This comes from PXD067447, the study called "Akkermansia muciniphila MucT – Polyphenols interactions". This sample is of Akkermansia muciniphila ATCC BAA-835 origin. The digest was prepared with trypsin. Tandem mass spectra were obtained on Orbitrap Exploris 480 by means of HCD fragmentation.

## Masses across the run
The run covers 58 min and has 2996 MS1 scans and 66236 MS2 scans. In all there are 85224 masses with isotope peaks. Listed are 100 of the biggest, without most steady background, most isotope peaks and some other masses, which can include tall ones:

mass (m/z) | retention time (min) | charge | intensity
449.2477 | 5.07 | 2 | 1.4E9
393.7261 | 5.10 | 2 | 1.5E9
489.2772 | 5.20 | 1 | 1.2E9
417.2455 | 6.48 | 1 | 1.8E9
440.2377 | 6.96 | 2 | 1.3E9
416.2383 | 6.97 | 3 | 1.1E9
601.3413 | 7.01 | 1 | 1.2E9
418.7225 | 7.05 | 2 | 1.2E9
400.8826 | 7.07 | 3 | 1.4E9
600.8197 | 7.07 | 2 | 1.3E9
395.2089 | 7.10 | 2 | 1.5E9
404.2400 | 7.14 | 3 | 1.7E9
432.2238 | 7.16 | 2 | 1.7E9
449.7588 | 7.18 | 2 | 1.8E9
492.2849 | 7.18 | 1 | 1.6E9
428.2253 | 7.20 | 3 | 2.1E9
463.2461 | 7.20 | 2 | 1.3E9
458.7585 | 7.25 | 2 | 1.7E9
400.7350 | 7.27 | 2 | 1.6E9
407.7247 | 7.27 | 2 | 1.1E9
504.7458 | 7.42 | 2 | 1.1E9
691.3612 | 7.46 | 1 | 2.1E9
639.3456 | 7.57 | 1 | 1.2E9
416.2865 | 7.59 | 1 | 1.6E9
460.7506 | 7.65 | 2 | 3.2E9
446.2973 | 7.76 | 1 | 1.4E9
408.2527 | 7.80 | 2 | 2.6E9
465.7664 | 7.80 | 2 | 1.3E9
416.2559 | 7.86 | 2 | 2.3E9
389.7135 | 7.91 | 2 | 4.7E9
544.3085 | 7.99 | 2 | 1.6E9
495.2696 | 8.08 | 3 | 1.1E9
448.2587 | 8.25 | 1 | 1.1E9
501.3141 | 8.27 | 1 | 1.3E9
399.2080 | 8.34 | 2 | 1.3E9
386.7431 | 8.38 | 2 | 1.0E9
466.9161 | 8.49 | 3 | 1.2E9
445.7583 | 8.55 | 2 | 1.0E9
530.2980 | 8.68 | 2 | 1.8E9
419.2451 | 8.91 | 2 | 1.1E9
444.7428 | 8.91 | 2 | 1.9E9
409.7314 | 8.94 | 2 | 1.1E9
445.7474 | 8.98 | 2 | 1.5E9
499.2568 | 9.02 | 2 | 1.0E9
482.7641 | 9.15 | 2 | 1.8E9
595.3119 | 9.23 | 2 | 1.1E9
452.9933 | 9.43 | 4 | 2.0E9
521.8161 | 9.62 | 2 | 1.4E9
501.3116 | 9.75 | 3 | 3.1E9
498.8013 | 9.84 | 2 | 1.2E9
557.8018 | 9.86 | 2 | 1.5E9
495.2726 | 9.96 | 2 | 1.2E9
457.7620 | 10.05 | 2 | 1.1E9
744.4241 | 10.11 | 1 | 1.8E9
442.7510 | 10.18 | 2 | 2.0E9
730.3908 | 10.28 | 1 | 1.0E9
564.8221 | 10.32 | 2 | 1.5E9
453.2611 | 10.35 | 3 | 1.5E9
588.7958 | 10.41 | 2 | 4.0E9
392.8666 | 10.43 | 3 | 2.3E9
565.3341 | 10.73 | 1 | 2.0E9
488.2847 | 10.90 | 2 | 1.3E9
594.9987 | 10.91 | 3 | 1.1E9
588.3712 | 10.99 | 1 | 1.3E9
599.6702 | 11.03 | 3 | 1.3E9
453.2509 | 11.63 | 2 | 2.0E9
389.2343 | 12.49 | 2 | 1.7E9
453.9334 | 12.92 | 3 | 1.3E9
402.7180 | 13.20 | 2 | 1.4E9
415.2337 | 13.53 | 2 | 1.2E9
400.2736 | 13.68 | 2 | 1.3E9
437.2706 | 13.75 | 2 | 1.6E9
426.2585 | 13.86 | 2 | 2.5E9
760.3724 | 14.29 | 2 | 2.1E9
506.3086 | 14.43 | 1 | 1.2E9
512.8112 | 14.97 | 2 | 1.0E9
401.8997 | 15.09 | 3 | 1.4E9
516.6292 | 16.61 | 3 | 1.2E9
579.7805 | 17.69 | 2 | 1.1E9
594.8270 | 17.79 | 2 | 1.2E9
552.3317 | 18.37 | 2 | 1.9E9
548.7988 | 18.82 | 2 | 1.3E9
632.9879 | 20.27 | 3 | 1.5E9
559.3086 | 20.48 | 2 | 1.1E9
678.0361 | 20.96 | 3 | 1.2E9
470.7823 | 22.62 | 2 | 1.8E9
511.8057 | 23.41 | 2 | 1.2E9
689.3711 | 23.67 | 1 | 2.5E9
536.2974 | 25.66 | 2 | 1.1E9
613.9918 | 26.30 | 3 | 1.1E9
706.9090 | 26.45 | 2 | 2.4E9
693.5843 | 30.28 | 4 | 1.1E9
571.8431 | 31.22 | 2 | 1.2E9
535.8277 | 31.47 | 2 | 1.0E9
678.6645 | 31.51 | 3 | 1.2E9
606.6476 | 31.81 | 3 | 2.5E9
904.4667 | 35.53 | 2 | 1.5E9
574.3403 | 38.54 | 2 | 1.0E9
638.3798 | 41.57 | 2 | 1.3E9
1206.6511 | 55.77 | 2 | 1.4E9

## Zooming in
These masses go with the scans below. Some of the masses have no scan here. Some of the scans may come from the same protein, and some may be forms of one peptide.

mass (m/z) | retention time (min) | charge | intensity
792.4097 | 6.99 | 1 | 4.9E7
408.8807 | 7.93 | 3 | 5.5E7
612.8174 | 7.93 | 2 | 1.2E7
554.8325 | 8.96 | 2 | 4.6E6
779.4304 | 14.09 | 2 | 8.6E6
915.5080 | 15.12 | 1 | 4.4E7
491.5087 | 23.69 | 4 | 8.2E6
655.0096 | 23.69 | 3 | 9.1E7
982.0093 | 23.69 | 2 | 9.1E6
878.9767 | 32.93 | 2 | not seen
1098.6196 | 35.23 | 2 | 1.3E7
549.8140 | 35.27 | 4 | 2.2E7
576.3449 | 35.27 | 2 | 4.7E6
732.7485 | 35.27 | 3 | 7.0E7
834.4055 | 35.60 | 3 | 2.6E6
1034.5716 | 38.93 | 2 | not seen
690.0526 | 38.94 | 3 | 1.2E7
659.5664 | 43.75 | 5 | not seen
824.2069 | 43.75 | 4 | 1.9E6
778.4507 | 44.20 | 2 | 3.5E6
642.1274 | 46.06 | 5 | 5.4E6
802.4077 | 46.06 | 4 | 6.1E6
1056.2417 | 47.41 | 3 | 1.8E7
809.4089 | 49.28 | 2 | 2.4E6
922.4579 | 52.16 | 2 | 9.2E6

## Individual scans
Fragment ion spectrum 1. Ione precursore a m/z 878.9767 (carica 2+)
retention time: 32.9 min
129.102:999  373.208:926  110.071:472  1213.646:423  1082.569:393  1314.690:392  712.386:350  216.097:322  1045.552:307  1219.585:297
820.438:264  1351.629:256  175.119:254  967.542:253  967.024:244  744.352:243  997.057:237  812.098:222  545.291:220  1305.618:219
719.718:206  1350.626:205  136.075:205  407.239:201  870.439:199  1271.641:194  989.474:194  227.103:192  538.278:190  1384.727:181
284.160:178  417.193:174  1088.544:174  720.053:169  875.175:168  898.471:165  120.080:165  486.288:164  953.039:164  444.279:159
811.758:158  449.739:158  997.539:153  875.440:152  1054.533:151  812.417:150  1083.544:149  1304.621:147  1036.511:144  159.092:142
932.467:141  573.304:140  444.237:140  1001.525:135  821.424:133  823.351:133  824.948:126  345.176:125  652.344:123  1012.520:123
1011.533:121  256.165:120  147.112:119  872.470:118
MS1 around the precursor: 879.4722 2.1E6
Fragment matches: y1 +K = 147.11, y3 +PE = 373.21, y4 +I = 486.29, y6 +PE = 712.39, y9 +EGL = 1011.53, b7 = 875.44, b8 +G = 932.47, b9 +L = 1045.55, b11 +PE = 1271.64, b12 +I = 1384.73, y1-H2O = 129.10, Imm-F = 120.08
ID: KIFEDLEGLPEIPEK 99%
From: Secreted protein (Amuc_1767, B2UMM9)
Likely also present: SEKVTPEIMDALPSLK/2 at m/z 879.47, with b3 = 345.18, y4 = 444.28, b5 = 545.29, y11 = 1213.65, y12 = 1314.69

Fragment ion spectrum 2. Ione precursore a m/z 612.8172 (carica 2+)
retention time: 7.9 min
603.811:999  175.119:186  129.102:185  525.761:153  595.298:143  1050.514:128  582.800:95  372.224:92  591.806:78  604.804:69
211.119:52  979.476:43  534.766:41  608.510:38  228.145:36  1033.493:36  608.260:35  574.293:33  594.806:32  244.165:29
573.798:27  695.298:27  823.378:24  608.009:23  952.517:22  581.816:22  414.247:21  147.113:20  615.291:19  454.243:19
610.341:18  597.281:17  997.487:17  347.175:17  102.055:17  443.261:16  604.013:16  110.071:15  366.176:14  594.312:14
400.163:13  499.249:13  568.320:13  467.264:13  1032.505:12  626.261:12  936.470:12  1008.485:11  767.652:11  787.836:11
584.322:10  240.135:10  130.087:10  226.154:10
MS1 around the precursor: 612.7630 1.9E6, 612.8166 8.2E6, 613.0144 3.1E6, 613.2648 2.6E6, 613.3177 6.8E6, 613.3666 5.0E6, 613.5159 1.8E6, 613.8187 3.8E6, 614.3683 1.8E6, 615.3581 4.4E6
Fragment matches: y1 +R = 175.12, y5 = 615.29, y8 +PER = 997.49, y8^2+ = 499.25, b2 +AR = 228.15, b4 +PE = 454.24, b5 +R = 610.34, b9 = 1050.51, b9^2+ = 525.76, y5-H2O = 597.28, y8-H2O = 979.48, b2-NH3 = 211.12, b9-H2O = 1032.51, b9-NH3 = 1033.49, prec-H2O^2+ = 603.81, Imm-E = 102.06
ID: ARPERPPMDR 90%
From: Secreted protein (Amuc_1767, B2UMM9)

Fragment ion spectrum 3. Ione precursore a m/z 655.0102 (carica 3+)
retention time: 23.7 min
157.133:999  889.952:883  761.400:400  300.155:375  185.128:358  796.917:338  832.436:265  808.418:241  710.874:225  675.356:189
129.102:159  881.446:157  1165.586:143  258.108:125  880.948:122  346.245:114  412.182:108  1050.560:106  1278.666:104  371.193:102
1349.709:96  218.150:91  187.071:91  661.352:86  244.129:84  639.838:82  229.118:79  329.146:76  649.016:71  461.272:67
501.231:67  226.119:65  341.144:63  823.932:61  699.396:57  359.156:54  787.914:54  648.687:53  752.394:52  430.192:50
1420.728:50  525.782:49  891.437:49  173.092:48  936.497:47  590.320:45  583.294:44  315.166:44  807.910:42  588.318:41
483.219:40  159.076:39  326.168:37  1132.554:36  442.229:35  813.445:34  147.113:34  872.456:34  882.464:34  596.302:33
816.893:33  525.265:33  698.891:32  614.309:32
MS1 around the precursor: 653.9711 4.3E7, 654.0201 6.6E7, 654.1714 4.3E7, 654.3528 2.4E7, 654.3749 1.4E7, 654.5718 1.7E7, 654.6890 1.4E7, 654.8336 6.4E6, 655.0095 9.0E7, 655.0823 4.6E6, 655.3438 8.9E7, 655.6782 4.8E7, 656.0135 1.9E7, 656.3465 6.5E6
Fragment matches: y1 +K = 147.11, y2 +A = 218.15, y3 +K = 346.25, y4 +D = 461.27, y5 +E = 590.32, y6 +A = 661.35, y7 +F = 808.42, y9 +NK = 1050.56, y9^2+ = 525.78, y10 +D = 1165.59, y10^2+ = 583.29, y11 +L = 1278.67, y11^2+ = 639.84, y12 +A = 1349.71, y12^2+ = 675.36, y13^2+ +A = 710.87, y14^2+ +T = 761.40, y15^2+ +A = 796.92, y16^2+ +A = 832.44, y17^2+ +D = 889.95, b2 +AL = 185.13, b3 +D = 300.16, b4 +A = 371.19, b5 +A = 442.23, b7 +TA = 614.31, y1-H2O = 129.10, y14-H2O^2+ = 752.39, y15-H2O^2+ = 787.91, y17-H2O^2+ = 880.95, b6-H2O = 525.27, b7-H2O = 596.30, a2 = 157.13, int. DA-CO = 159.08, int. AT = 173.09, int. DA = 187.07, int. LD = 229.12, int. DK = 244.13, int. DAA = 258.11, int. DKA = 315.17, int. DAAT = 359.16, y17-H2O^2+ 13C = 881.45
ID: ALDAATAALDNKFAEDKAK 99%
From: Secreted protein (Amuc_1767, B2UMM9)

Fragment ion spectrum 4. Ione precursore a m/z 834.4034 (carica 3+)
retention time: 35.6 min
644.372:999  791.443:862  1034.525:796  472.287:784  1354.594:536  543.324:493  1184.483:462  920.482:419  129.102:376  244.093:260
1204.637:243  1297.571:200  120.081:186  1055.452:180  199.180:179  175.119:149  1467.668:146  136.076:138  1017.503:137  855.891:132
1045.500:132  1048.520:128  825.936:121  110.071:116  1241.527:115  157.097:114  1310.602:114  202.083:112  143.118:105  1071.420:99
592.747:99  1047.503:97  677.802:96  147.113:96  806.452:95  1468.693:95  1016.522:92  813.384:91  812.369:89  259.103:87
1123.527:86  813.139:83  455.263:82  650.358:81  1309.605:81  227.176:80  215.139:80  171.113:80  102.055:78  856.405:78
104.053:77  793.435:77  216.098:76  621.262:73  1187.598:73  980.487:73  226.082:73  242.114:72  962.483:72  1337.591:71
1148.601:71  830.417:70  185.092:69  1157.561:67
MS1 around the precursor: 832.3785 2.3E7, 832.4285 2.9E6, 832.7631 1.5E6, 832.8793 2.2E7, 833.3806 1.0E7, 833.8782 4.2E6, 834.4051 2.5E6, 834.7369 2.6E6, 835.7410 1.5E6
Fragment matches: y1 +R = 175.12, y4 +PSI = 472.29, y5 +A = 543.32, y6 +T = 644.37, y7 +F = 791.44, y8 +E = 920.48, y9 +N = 1034.53, y11 +GI = 1204.64, b2 +LL = 227.18, b7 = 812.37, b9 +NE = 1055.45, b10 +E = 1184.48, b10^2+ = 592.75, b11 +L = 1297.57, b12 +G = 1354.59, b12^2+ = 677.80, b13 +I = 1467.67, b15^2+ +NE = 855.89, y4-NH3 = 455.26, y9-H2O = 1016.52, y9-NH3 = 1017.50, y11-NH3 = 1187.60, y12-H2O^2+ = 650.36, a2 = 199.18, int. LG-CO = 143.12, int. PS-CO = 157.10, int. LG = 171.11, int. PS = 185.09, int. NE-CO = 216.10, int. NE-H2O = 226.08, int. NE = 244.09, Imm-E = 102.06, Imm-M = 104.05, Imm-H = 110.07, Imm-F = 120.08
ID: LLDDSHMNEELGINEFTAPSIR 99%
From: Secreted protein (Amuc_1767, B2UMM9)

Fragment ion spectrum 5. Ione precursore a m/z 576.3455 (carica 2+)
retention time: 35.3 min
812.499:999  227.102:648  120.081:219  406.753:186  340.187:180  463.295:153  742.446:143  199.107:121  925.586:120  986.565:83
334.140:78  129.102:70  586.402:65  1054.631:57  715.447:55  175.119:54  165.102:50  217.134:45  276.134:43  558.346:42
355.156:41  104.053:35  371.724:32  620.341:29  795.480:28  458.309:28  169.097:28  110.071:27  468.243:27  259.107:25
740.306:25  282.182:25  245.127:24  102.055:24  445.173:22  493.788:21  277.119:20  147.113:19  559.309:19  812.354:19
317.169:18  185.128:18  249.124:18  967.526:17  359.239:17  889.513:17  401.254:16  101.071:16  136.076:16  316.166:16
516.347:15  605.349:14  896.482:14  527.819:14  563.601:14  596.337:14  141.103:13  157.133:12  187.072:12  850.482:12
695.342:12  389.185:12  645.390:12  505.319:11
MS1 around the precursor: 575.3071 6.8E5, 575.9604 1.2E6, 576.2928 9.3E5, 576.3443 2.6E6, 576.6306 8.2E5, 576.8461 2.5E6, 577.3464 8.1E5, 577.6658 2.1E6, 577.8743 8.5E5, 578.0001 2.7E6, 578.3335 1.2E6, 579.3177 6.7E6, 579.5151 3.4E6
Fragment matches: y1 +R = 175.12, y3 +AL = 359.24, y4 +V = 458.31, y5 +K = 586.40, y6 +E = 715.45, y7 +P = 812.50, y7^2+ = 406.75, y8 +I = 925.59, y8^2+ = 463.30, y9 +E = 1054.63, y9^2+ = 527.82, b2 +PE = 227.10, b3 +I = 340.19, y7-NH3 = 795.48, a2 = 199.11, int. AL-CO = 157.13, int. AL = 185.13, Imm-E = 102.06
ID: PEIPEKVALR 99%
From: Secreted protein (Amuc_1767, B2UMM9)

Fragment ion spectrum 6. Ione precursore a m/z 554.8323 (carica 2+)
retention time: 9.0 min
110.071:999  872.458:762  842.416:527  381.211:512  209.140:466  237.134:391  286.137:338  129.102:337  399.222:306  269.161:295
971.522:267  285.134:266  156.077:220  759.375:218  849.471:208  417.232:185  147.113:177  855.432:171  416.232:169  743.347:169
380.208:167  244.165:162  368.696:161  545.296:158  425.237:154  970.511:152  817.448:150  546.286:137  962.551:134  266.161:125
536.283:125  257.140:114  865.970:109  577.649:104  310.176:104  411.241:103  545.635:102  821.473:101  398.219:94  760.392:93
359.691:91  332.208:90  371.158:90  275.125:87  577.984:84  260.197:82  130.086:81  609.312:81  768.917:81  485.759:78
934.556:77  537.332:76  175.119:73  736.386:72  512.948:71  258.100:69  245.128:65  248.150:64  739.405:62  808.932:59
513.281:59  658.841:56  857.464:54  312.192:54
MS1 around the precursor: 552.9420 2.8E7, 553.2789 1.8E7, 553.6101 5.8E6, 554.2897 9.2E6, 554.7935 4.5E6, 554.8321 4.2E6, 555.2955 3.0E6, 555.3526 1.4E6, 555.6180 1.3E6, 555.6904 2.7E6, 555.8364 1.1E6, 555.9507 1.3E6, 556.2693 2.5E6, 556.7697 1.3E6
Fragment matches: y1 +K = 147.11, y2 +L = 260.20, b7 = 736.39, b7^2+ = 368.70, b8 +L = 849.47, b8^2+ = 425.24, b9 +L = 962.55, y1-H2O = 129.10, y1-NH3 = 130.09, b7-H2O^2+ = 359.69, b8-H2O^2+ = 416.23, a8 = 821.47, a9 = 934.56, Imm-H = 110.07
ID: VNRHAASLLK 90%
From: Secreted protein (Amuc_1767, B2UMM9)

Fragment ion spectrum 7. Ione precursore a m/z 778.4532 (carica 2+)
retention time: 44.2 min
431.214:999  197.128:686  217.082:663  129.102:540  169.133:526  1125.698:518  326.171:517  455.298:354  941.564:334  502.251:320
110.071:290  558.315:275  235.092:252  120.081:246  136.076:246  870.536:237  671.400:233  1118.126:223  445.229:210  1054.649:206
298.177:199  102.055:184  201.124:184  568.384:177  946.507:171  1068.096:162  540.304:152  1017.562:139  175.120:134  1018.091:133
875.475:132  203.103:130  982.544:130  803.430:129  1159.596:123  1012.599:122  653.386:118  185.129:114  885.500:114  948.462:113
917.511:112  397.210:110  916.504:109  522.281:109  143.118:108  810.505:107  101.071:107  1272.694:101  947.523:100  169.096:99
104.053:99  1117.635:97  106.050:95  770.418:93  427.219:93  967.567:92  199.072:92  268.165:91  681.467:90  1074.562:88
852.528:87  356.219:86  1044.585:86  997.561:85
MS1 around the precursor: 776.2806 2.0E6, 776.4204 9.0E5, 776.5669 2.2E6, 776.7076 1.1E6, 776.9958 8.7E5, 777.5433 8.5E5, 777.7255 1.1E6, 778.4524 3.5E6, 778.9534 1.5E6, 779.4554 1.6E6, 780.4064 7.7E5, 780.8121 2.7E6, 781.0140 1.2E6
Fragment matches: y1 +S = 106.05, y2 +E = 235.09, y4 +PV = 431.21, y5 +A = 502.25, y9 = 885.50, b2 +TT = 203.10, b4 +LE = 445.23, b5 +L = 558.32, b6 +L = 671.40, b8 +KA = 870.54, b9 +A = 941.56, b10 +L = 1054.65, b11 +A = 1125.70, y2-H2O = 217.08, b3-H2O = 298.18, b4-H2O = 427.22, b5-H2O = 540.30, b6-H2O = 653.39, b8-H2O = 852.53, int. AP = 169.10, int. PV-CO = 169.13, int. AL = 185.13, int. PV = 197.13, int. APV = 268.17, int. PVE = 326.17, int. LEL = 356.22, int. APVE = 397.21, Imm-E = 102.06
ID: TTLELLKAALAPVES 99%
From: Secreted protein (Amuc_1767, B2UMM9)

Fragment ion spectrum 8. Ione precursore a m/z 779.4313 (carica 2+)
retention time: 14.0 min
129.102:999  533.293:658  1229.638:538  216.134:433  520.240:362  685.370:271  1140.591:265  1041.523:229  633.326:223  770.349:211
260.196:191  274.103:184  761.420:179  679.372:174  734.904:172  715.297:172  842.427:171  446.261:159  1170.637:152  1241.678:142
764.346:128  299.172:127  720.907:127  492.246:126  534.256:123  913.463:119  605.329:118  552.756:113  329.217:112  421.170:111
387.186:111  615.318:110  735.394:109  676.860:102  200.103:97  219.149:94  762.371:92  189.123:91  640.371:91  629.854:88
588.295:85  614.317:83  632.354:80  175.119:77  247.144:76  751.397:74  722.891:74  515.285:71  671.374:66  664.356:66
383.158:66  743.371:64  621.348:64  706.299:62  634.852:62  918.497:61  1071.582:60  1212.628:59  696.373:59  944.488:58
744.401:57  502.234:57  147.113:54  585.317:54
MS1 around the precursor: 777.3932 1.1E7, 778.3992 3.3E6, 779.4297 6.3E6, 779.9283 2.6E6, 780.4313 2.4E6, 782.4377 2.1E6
Fragment matches: none made
ID: no peptide assigned

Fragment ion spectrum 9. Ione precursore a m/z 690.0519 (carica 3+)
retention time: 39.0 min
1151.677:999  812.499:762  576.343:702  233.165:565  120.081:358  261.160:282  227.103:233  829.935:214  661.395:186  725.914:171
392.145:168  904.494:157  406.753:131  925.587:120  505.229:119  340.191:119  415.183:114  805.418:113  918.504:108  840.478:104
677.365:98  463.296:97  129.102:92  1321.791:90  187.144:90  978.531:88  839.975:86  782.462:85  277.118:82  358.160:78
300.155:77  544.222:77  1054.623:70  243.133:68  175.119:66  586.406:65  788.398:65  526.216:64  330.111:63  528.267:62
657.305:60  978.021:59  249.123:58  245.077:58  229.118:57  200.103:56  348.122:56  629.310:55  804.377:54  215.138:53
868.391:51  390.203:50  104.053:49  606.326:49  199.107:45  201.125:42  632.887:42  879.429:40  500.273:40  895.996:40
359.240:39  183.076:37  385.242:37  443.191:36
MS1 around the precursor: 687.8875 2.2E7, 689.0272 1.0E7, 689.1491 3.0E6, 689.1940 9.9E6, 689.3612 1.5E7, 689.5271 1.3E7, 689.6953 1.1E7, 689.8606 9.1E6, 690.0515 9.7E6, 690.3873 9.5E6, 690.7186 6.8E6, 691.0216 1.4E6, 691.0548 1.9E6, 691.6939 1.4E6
Compared with scan 5, the neutral mass is about 916.46 Da heavier. The peaks in common include that scan's y1, y3, y5, y7, y7^2+, y8, y8^2+ and y9.
Fragment matches: y1 +R = 175.12, y3 +AL = 359.24, y5 +KV = 586.41, y7 +PE = 812.50, y7^2+ = 406.75, y8 +I = 925.59, y8^2+ = 463.30, y9 +E = 1054.62, y10 +P = 1151.68, y10^2+ = 576.34, y11^2+ +L = 632.89, y12 +G = 1321.79, y12^2+ = 661.40, y13^2+ +E = 725.91, y14^2+ +L = 782.46, y15^2+ +D = 839.98, y16^2+ +E = 904.49, y17^2+ +F = 978.02, b2 +IF = 261.16, b3 +E = 390.20, b4 +D = 505.23, b7 +LEG = 804.38, a2 = 233.17, int. PE-CO = 199.11, int. DL-CO = 201.13, int. LE-CO = 215.14, int. PE = 227.10, int. DL = 229.12, int. LE = 243.13, int. ED = 245.08, int. FE-CO = 249.12, int. FE = 277.12, int. LEG = 300.16, int. EDL = 358.16, int. FED = 392.15, int. DLEG = 415.18, Imm-F = 120.08, y15^2+ 13C = 840.48, y17^2+ 13C = 978.53
ID: IFEDLEGLPEIPEKVALR 99%
From: Secreted protein (Amuc_1767, B2UMM9)

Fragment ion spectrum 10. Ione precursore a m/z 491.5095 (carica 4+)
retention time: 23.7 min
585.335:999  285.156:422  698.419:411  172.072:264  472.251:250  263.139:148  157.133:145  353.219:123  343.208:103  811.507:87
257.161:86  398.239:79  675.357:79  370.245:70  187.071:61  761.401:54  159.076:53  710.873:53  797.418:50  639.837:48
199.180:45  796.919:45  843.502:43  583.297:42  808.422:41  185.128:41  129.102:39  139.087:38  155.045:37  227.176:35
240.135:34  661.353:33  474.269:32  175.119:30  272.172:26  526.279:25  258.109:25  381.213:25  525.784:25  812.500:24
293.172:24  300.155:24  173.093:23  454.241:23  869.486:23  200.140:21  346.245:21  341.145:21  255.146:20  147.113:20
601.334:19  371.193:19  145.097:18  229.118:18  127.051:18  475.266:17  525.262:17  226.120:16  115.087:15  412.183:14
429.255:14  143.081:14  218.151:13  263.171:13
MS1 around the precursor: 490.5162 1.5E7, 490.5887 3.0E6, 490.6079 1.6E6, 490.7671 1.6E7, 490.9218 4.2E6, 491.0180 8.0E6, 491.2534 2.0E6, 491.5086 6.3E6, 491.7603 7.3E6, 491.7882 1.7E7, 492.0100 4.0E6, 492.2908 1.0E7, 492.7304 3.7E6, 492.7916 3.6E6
Same neutral mass as scan 3, at another charge and at about the same time. Shared peaks include that scan's y7, y9^2+, y10^2+, y11^2+, y12^2+, y13^2+, y14^2+ and y15^2+.
Fragment matches: y1 +K = 147.11, y2 +A = 218.15, y3 +K = 346.25, y6 +AED = 661.35, y7 +F = 808.42, y9^2+ +NK = 525.78, y10^2+ +D = 583.30, y11^2+ +L = 639.84, y12^2+ +A = 675.36, y13^2+ +A = 710.87, y14^2+ +T = 761.40, y15^2+ +A = 796.92, b2 +AL = 185.13, b3 +D = 300.16, b4 +A = 371.19, y1-H2O = 129.10, y2-H2O = 200.14, b6-H2O = 525.26, a2 = 157.13, y15^2+ 13C = 797.42
ID: ALDAATAALDNKFAEDKAK 99%
From: Secreted protein (Amuc_1767, B2UMM9)
Likely also present: GNLIIEAPR/2 at m/z 491.79, with b2 = 172.07, y1 = 175.12, y2 = 272.17, b3 = 285.16, y3 = 343.21, b4 = 398.24, y4 = 472.25, y5 = 585.34, y6 = 698.42, y7 = 811.51

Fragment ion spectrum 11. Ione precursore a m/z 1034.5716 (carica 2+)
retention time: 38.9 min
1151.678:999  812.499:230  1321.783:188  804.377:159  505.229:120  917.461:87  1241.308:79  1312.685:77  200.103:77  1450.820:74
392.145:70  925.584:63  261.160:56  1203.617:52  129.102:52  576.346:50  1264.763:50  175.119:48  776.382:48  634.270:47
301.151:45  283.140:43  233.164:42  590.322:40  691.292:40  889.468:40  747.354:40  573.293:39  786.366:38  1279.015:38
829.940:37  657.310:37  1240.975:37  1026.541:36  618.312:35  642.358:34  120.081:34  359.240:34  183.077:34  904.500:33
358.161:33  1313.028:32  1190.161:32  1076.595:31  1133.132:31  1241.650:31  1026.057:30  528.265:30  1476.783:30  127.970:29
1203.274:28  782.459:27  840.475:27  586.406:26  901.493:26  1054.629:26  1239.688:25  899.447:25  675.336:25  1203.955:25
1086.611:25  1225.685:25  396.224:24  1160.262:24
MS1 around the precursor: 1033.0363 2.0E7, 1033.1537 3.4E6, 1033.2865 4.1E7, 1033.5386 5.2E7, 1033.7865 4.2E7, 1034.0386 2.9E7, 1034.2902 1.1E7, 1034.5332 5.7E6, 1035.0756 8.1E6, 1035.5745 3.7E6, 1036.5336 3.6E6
Same neutral mass as scan 9, at another charge and at about the same time. Recurring here: that scan's y7, y8, y9, y10, y10^2+, y12, y14^2+ and y16^2+.
Fragment matches: y1 +R = 175.12, y3 +AL = 359.24, y5 +KV = 586.41, y7 +PE = 812.50, y8 +I = 925.58, y9 +E = 1054.63, y10 +P = 1151.68, y10^2+ = 576.35, y11 +L = 1264.76, y12 +G = 1321.78, y13 +E = 1450.82, y14^2+ +L = 782.46, y16^2+ +ED = 904.50, b2 +IF = 261.16, b4 +ED = 505.23, b5 +L = 618.31, b6 +E = 747.35, b7 +G = 804.38, b8 +L = 917.46, b7-H2O = 786.37, b8-H2O = 899.45, a2 = 233.16, a5 = 590.32, a7 = 776.38, a8 = 889.47, prec-NH3^2+ = 1026.06, int. EDL = 358.16, int. FED = 392.15, Imm-F = 120.08
ID: IFEDLEGLPEIPEKVALR 99%
From: Secreted protein (Amuc_1767, B2UMM9)

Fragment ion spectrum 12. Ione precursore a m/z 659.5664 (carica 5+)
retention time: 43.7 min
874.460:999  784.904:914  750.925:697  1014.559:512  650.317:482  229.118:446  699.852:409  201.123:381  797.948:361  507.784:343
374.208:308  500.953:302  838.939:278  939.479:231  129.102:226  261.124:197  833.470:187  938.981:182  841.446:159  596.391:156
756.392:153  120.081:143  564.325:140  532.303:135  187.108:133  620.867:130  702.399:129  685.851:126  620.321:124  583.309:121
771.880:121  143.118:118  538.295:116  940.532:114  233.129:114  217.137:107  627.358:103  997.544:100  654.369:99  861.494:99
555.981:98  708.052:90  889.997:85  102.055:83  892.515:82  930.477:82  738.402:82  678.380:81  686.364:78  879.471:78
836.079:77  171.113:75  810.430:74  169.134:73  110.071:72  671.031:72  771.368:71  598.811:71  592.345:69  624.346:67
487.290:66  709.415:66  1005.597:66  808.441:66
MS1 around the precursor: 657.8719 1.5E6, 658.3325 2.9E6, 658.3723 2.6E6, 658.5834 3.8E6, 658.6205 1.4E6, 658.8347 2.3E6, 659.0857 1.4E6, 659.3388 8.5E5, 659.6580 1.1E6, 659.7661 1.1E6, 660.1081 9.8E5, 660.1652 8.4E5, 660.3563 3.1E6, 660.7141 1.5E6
Fragment matches: y11^2+ = 592.35, y15^2+ = 797.95, y15^3+ = 532.30, y16^2+ +A = 833.47, y16^3+ = 555.98, y17^2+ +L = 890.00, y18^2+ +T = 940.53, y18^3+ = 627.36, y19^3+ +M = 671.03, b23^3+ = 841.45, y1-H2O = 129.10, y19-NH3^2+ = 997.54, a2 = 217.14, Imm-E = 102.06
ID: IMNLLTVLQEQMTLAPDAKPDKAGVEAIRK 60%
From: Secreted protein (Amuc_1767, B2UMM9), if the peptide is right

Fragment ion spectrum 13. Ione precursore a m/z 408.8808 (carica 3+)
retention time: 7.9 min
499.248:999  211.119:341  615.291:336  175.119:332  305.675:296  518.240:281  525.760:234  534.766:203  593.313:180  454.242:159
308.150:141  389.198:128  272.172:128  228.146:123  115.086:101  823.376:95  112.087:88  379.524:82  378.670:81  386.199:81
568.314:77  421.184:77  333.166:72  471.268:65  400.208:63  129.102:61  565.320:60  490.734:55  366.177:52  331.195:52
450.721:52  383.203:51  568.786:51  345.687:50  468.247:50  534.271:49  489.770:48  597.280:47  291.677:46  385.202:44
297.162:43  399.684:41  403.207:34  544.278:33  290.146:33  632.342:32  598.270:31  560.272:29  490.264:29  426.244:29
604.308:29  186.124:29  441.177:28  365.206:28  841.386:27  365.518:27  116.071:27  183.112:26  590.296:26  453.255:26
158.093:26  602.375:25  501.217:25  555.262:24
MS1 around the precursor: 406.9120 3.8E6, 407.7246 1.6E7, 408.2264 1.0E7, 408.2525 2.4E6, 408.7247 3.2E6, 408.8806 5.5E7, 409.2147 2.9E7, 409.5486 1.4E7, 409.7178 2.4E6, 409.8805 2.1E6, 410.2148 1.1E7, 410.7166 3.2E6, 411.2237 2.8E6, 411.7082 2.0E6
The same neutral mass as scan 2, at another charge and at about the same time. The peaks in common include that scan's b2, b4, b9^2+, y1, y5 and y8^2+.
Fragment matches: y1 +R = 175.12, y2 +D = 290.15, y3 +M = 421.18, y4 +P = 518.24, y5 +P = 615.29, y5^2+ = 308.15, y6^2+ +R = 386.20, y7^2+ +E = 450.72, y8^2+ +P = 499.25, y8^3+ = 333.17, y9^3+ +R = 385.20, b2 +AR = 228.15, b4 +PE = 454.24, b5^2+ +R = 305.68, b8^2+ +PPM = 468.25, b9^2+ +D = 525.76, y1-NH3 = 158.09, y4-NH3 = 501.22, y5-H2O = 597.28, y5-NH3 = 598.27, y8-NH3^2+ = 490.73, y9-NH3^2+ = 568.79, b2-NH3 = 211.12, b5-NH3 = 593.31, b5-NH3^2+ = 297.16, b6-NH3^2+ = 345.69, a4 = 426.24, prec-NH3^3+ = 403.21, int. RPE = 383.20, int. PPMD = 441.18, Imm-R-NH3 = 112.09
ID: ARPERPPMDR 99%
From: Secreted protein (Amuc_1767, B2UMM9)

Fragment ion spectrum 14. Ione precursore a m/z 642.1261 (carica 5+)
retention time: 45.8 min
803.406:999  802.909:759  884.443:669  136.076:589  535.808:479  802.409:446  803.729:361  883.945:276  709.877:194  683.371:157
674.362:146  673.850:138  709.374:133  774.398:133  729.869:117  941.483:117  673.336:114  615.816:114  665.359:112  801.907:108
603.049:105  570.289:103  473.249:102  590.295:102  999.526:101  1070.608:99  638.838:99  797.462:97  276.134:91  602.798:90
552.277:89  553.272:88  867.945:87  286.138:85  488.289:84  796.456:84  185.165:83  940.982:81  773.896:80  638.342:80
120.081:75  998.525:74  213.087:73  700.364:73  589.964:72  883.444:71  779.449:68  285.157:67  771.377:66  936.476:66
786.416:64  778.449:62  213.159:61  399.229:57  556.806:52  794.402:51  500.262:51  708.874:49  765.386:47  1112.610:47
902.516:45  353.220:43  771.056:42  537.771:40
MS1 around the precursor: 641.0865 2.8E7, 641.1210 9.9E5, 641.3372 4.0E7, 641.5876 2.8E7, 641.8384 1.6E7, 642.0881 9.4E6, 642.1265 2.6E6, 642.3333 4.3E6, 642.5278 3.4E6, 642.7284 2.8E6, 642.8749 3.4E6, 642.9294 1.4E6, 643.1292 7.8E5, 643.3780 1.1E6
Fragment matches: y7^2+ = 473.25, y8^2+ +E = 537.77, y10^2+ +GV = 615.82, y11^2+ +D = 673.34, y12^2+ +L = 729.87, y13^2+ +I = 786.42, y14^2+ +Y = 867.95, y15^2+ +H = 936.48, b2 +VI = 213.16, b4 +FQ = 488.29, b6 +PD = 700.36, a2 = 185.17, prec^4+ = 802.41, int. LDG = 286.14, int. PEMKER = 771.38, Imm-F = 120.08, Imm-Y = 136.08
ID: VIFQPDVPEYFHYILDGVEPEMKERR 99%
From: Secreted protein (Amuc_1767, B2UMM9)
Likely also present: QGVIGDLLYGEAAYIHELRGQMK/4 at m/z 641.09, with b3 = 285.16, b6 = 570.29, b7 = 683.37, b8 = 796.46, y8 = 998.53

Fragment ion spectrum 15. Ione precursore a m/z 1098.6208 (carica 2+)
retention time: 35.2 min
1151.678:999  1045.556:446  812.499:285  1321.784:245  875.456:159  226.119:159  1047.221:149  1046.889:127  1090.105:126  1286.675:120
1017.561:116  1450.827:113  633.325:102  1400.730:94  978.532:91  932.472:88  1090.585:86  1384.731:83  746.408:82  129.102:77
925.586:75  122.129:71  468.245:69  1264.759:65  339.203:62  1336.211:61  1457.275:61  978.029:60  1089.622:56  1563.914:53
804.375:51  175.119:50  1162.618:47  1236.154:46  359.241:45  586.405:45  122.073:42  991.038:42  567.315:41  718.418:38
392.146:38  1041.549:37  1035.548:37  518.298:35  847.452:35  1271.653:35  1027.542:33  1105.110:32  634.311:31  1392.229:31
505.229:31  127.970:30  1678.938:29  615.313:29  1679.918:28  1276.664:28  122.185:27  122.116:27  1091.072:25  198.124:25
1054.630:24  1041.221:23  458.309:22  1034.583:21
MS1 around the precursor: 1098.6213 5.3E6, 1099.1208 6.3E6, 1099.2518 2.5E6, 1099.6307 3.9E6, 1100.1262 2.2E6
Compared with scan 9, this peptide measures about 128.09 Da heavier. Shared peaks include scan 9's y3, y5, y7, y8, y9, y10, y12 and y17^2+. Shifted by that mass: scan 9's b3 to 518.30 (b4 here), b4 to 633.33 (b5 here), b7 to 932.47 (b8 here).
Fragment matches: y1 +R = 175.12, y3 +AL = 359.24, y4 +V = 458.31, y5 +K = 586.41, y7 +PE = 812.50, y8 +I = 925.59, y9 +E = 1054.63, y10 +P = 1151.68, y11 +L = 1264.76, y12 +G = 1321.78, y13 +E = 1450.83, y14 +L = 1563.91, y15 +D = 1678.94, y17^2+ +FE = 978.03, b4 = 518.30, b5 +D = 633.33, b6 +L = 746.41, b7 +E = 875.46, b8 +G = 932.47, b9 +L = 1045.56, b11 +PE = 1271.65, b12 +I = 1384.73, b5-H2O = 615.31, b9-H2O = 1027.54, a6 = 718.42, a7 = 847.45, a9 = 1017.56, prec-H2O^2+ = 1089.62, prec-NH3^2+ = 1090.11, int. FED = 392.15, int. IFED = 505.23, y17^2+ 13C = 978.53
ID: KIFEDLEGLPEIPEKVALR 99%
From: Secreted protein (Amuc_1767, B2UMM9)

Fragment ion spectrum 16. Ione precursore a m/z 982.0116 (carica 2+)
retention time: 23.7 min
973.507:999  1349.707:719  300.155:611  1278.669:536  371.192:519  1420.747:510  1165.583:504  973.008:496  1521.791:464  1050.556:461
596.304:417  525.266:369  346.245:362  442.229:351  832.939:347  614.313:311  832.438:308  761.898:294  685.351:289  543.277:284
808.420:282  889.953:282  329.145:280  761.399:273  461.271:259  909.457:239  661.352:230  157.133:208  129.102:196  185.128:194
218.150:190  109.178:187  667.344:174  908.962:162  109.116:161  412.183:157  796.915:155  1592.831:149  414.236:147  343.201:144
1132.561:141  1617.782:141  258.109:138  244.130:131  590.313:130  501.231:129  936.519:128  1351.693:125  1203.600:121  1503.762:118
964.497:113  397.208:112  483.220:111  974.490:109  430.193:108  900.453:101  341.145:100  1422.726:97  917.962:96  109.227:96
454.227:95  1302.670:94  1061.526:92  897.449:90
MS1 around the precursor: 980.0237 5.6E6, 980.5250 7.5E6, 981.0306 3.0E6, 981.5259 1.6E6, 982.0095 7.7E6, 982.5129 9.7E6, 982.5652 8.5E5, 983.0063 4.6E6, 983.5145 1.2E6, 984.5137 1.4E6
The same neutral mass as scan 3, in a different charge state and at about the same time. The peaks in common include scan 3's y9, y10, y11, y12, y14^2+, y15^2+, y16^2+ and y17^2+.
Fragment matches: y2 +AK = 218.15, y3 +K = 346.25, y4 +D = 461.27, y5 +E = 590.31, y6 +A = 661.35, y7 +F = 808.42, y8 +K = 936.52, y9 +N = 1050.56, y10 +D = 1165.58, y11 +L = 1278.67, y12 +A = 1349.71, y13 +A = 1420.75, y14 +T = 1521.79, y14^2+ = 761.40, y15 +A = 1592.83, y15^2+ = 796.92, y16^2+ +A = 832.44, y17^2+ +D = 889.95, b2 +AL = 185.13, b3 +D = 300.16, b4 +A = 371.19, b5 +A = 442.23, b6 +T = 543.28, b7 +A = 614.31, b8 +A = 685.35, b13 = 1302.67, b16 +AED = 1617.78, b18^2+ +KA = 908.96, y1-H2O = 129.10, b6-H2O = 525.27, b7-H2O = 596.30, b8-H2O = 667.34, b18-NH3^2+ = 900.45, a2 = 157.13, a5 = 414.24, prec-H2O^2+ = 973.01, int. DK = 244.13, int. DAA = 258.11, y14^2+ 13C = 761.90, y16^2+ 13C = 832.94, b18^2+ 13C = 909.46, prec-H2O^2+ 13C = 973.51
ID: ALDAATAALDNKFAEDKAK 99%
From: Secreted protein (Amuc_1767, B2UMM9)

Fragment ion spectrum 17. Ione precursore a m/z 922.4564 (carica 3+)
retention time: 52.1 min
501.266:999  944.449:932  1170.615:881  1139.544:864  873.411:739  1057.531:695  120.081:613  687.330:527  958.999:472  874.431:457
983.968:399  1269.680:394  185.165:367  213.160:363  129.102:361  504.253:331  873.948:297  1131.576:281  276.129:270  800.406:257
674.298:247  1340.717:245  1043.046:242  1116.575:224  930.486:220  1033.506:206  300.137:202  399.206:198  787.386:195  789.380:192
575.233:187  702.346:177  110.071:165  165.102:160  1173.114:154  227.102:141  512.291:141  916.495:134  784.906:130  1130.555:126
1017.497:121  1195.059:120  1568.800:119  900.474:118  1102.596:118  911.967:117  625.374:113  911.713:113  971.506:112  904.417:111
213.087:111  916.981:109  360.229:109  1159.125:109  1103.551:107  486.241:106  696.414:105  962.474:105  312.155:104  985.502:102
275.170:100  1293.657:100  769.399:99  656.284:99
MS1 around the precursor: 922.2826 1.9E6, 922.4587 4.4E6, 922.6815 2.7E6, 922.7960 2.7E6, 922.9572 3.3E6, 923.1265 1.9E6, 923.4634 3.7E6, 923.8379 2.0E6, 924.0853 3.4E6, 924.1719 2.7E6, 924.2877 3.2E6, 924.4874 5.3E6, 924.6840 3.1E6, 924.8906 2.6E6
Fragment matches: y4 = 504.25, y7 +GVE = 789.38, y8 +D = 904.42, y9 +L = 1017.50, y10 +I = 1130.56, y11 +Y = 1293.66, y16^2+ = 983.97, y17^2+ +V = 1033.51, y19^2+ +PD = 1139.54, b2 +VI = 213.16, b3 +F = 360.23, b19^2+ = 1131.58, y1-H2O = 129.10, y4-H2O = 486.24, y20-NH3^2+ = 1195.06, a2 = 185.17, int. PDV = 312.16, Imm-H = 110.07, Imm-F = 120.08
ID: VIFQPDVPEYFHYILDGVEPEMK 99%
From: Secreted protein (Amuc_1767, B2UMM9)
Likely also present: GMSPMAVLLAWGEPEQK/2 at m/z 922.46, with y2 = 275.17, y4 = 501.27, b6 = 575.23, b7 = 674.30, y6 = 687.33, b8 = 787.39, y7 = 873.41, b9 = 900.47, y8 = 944.45, b10 = 971.51, y9 = 1057.53, y10 = 1170.62

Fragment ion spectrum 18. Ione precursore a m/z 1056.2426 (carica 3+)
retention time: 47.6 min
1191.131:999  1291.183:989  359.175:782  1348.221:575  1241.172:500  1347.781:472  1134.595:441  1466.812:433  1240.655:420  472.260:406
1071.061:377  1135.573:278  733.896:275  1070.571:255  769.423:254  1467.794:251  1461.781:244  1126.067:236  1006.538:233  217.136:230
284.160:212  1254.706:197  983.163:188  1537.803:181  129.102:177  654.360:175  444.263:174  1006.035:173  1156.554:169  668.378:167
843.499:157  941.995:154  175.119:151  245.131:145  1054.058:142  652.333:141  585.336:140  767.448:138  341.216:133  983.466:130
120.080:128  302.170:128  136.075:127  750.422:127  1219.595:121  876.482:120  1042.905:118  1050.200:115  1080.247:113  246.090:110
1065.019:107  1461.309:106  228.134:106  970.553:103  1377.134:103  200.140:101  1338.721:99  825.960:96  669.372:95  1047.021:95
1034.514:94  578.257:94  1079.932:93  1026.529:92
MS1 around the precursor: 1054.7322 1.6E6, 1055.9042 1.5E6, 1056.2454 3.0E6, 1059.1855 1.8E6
Fragment matches: y1 +R = 175.12, y8 = 843.50, y12 = 1254.71, y14 +PD = 1466.81, y14^2+ = 733.90, y15 +A = 1537.80, y15^2+ = 769.42, y16^2+ +L = 825.96, y17^2+ +T = 876.48, y18^2+ +M = 942.00, y19^2+ +Q = 1006.04, y20^2+ +E = 1070.57, y21^2+ +Q = 1134.60, y22^2+ +L = 1191.13, y23^2+ +V = 1240.66, y24^2+ +T = 1291.18, y27^2+ +NLL = 1461.31, b2 +IM = 245.13, b3 +N = 359.18, b4 +L = 472.26, b5 +L = 585.34, y21-NH3^2+ = 1126.07, y25-H2O^2+ = 1338.72, b6-H2O = 668.38, b6-NH3 = 669.37, b7-H2O = 767.45, a2 = 217.14, a4 = 444.26, int. AK = 200.14, int. NL = 228.13, int. MN = 246.09, int. NLL = 341.22, y19^2+ 13C = 1006.54
ID: IMNLLTVLQEQMTLAPDAKPDKAGVEAIR at M+1 99%
From: Secreted protein (Amuc_1767, B2UMM9)

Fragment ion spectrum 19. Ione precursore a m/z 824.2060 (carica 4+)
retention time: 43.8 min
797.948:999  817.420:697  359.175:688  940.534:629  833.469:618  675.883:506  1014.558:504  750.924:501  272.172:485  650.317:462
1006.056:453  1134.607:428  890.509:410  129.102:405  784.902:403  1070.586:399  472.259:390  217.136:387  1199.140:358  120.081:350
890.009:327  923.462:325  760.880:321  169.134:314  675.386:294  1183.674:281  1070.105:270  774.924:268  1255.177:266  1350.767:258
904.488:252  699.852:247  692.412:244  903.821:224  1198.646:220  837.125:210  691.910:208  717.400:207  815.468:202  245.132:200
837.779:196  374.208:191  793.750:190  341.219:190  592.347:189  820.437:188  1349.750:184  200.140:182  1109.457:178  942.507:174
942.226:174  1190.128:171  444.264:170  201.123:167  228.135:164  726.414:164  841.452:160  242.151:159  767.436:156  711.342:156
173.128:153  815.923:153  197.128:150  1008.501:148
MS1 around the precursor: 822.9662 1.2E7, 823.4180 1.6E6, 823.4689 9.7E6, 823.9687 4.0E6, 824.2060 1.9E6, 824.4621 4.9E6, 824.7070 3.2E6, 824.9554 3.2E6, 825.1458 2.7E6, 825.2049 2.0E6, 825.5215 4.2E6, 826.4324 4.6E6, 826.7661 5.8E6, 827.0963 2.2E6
Fragment matches: y11 = 1183.67, y11^2+ = 592.35, y13^2+ +AK = 691.91, y15^2+ +PD = 797.95, y16^2+ +A = 833.47, y17^2+ +L = 890.01, y18^2+ +T = 940.53, y19^2+ +M = 1006.06, y21^2+ +EQ = 1134.61, y23^2+ +LQ = 1255.18, y23^3+ = 837.13, y25^3+ +TV = 903.82, b2 +IM = 245.13, b3 +N = 359.18, b4 +L = 472.26, b23^3+ = 841.45, y1-H2O = 129.10, y3-NH3^2+ = 200.14, y22-NH3^2+ = 1190.13, a2 = 217.14, a4 = 444.26, int. AGV = 228.14, int. NLL = 341.22, y13^2+ 13C = 692.41, y17^2+ 13C = 890.51
ID: IMNLLTVLQEQMTLAPDAKPDKAGVEAIRK 99%
From: Secreted protein (Amuc_1767, B2UMM9)

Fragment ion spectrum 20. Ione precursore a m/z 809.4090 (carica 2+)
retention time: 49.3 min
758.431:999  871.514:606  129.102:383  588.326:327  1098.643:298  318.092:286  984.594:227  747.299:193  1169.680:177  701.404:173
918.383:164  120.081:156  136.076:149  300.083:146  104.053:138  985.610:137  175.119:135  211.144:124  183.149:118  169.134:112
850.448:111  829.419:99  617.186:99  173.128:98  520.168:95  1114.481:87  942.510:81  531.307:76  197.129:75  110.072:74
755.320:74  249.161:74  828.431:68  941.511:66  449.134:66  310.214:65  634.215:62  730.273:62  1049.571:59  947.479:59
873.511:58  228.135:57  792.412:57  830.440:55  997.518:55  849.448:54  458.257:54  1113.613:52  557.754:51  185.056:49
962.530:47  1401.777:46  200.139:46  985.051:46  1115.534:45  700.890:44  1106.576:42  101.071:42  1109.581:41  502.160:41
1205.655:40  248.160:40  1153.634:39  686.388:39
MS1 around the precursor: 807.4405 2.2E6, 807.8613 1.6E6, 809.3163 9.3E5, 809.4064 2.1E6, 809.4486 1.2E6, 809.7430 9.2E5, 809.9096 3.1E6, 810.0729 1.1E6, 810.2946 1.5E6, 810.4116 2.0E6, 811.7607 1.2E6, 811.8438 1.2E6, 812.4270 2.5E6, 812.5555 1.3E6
Fragment matches: y1 +R = 175.12, y4 +GWI = 531.31, y5 +G = 588.33, y6 +L = 701.40, y7 +G = 758.43, y8 +I = 871.51, y9 +L = 984.59, y10 +N = 1098.64, y11 +A = 1169.68, b3 +DSD = 318.09, b4 +M = 449.13, b5 +A = 520.17, b6 +N = 634.22, b7 +L = 747.30, b2-H2O = 185.06, b3-H2O = 300.08, b5-H2O = 502.16, b6-NH3 = 617.19, b7-NH3 = 730.27, int. NL-CO = 200.14, int. NL = 228.14, Imm-M = 104.05
ID: DSDMANLIGLGGWIR 99%
From: Secreted protein (Amuc_1767, B2UMM9)

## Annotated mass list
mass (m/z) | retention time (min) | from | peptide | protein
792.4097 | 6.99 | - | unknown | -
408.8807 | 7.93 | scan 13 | ARPERPPMDR | Secreted protein (B2UMM9)
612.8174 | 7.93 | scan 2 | ARPERPPMDR | Secreted protein (B2UMM9)
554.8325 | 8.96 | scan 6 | VNRHAASLLK | Secreted protein (B2UMM9)
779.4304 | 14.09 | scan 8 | unknown | -
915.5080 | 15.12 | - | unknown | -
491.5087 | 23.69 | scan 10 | ALDAATAALDNKFAEDKAK | Secreted protein (B2UMM9)
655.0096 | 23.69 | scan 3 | ALDAATAALDNKFAEDKAK | Secreted protein (B2UMM9)
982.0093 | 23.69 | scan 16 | ALDAATAALDNKFAEDKAK | Secreted protein (B2UMM9)
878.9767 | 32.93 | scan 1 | KIFEDLEGLPEIPEK | Secreted protein (B2UMM9)
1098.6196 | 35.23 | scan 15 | KIFEDLEGLPEIPEKVALR | Secreted protein (B2UMM9)
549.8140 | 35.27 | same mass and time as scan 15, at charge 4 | KIFEDLEGLPEIPEKVALR | Secreted protein (B2UMM9)
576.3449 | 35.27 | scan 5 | PEIPEKVALR | Secreted protein (B2UMM9)
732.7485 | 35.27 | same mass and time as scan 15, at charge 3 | KIFEDLEGLPEIPEKVALR | Secreted protein (B2UMM9)
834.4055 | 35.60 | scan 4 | LLDDSHMNEELGINEFTAPSIR | Secreted protein (B2UMM9)
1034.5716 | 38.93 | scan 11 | IFEDLEGLPEIPEKVALR | Secreted protein (B2UMM9)
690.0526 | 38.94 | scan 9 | IFEDLEGLPEIPEKVALR | Secreted protein (B2UMM9)
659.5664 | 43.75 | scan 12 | IMNLLTVLQEQMTLAPDAKPDKAGVEAIRK (uncertain) | Secreted protein (B2UMM9), if the peptide is right
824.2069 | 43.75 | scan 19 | IMNLLTVLQEQMTLAPDAKPDKAGVEAIRK | Secreted protein (B2UMM9)
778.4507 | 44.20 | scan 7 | TTLELLKAALAPVES | Secreted protein (B2UMM9)
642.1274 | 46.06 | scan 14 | VIFQPDVPEYFHYILDGVEPEMKERR | Secreted protein (B2UMM9)
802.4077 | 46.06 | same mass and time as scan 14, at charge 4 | VIFQPDVPEYFHYILDGVEPEMKERR | Secreted protein (B2UMM9)
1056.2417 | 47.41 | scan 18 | IMNLLTVLQEQMTLAPDAKPDKAGVEAIR at M+1 | Secreted protein (B2UMM9)
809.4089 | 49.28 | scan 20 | DSDMANLIGLGGWIR | Secreted protein (B2UMM9)
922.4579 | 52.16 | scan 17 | VIFQPDVPEYFHYILDGVEPEMK | Secreted protein (B2UMM9)

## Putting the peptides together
- Scans 1, 2, 3, 4, 5, 6, 7, 9, 10, 11, 13, 14, 15, 16, 17, 18, 19 and 20: 14 peptides of Secreted protein (Amuc_1767, B2UMM9). These scans cover residues 53-103, 149-158, 188-247 and 252-296 of its 296 residues. Scan 12 may belong here too.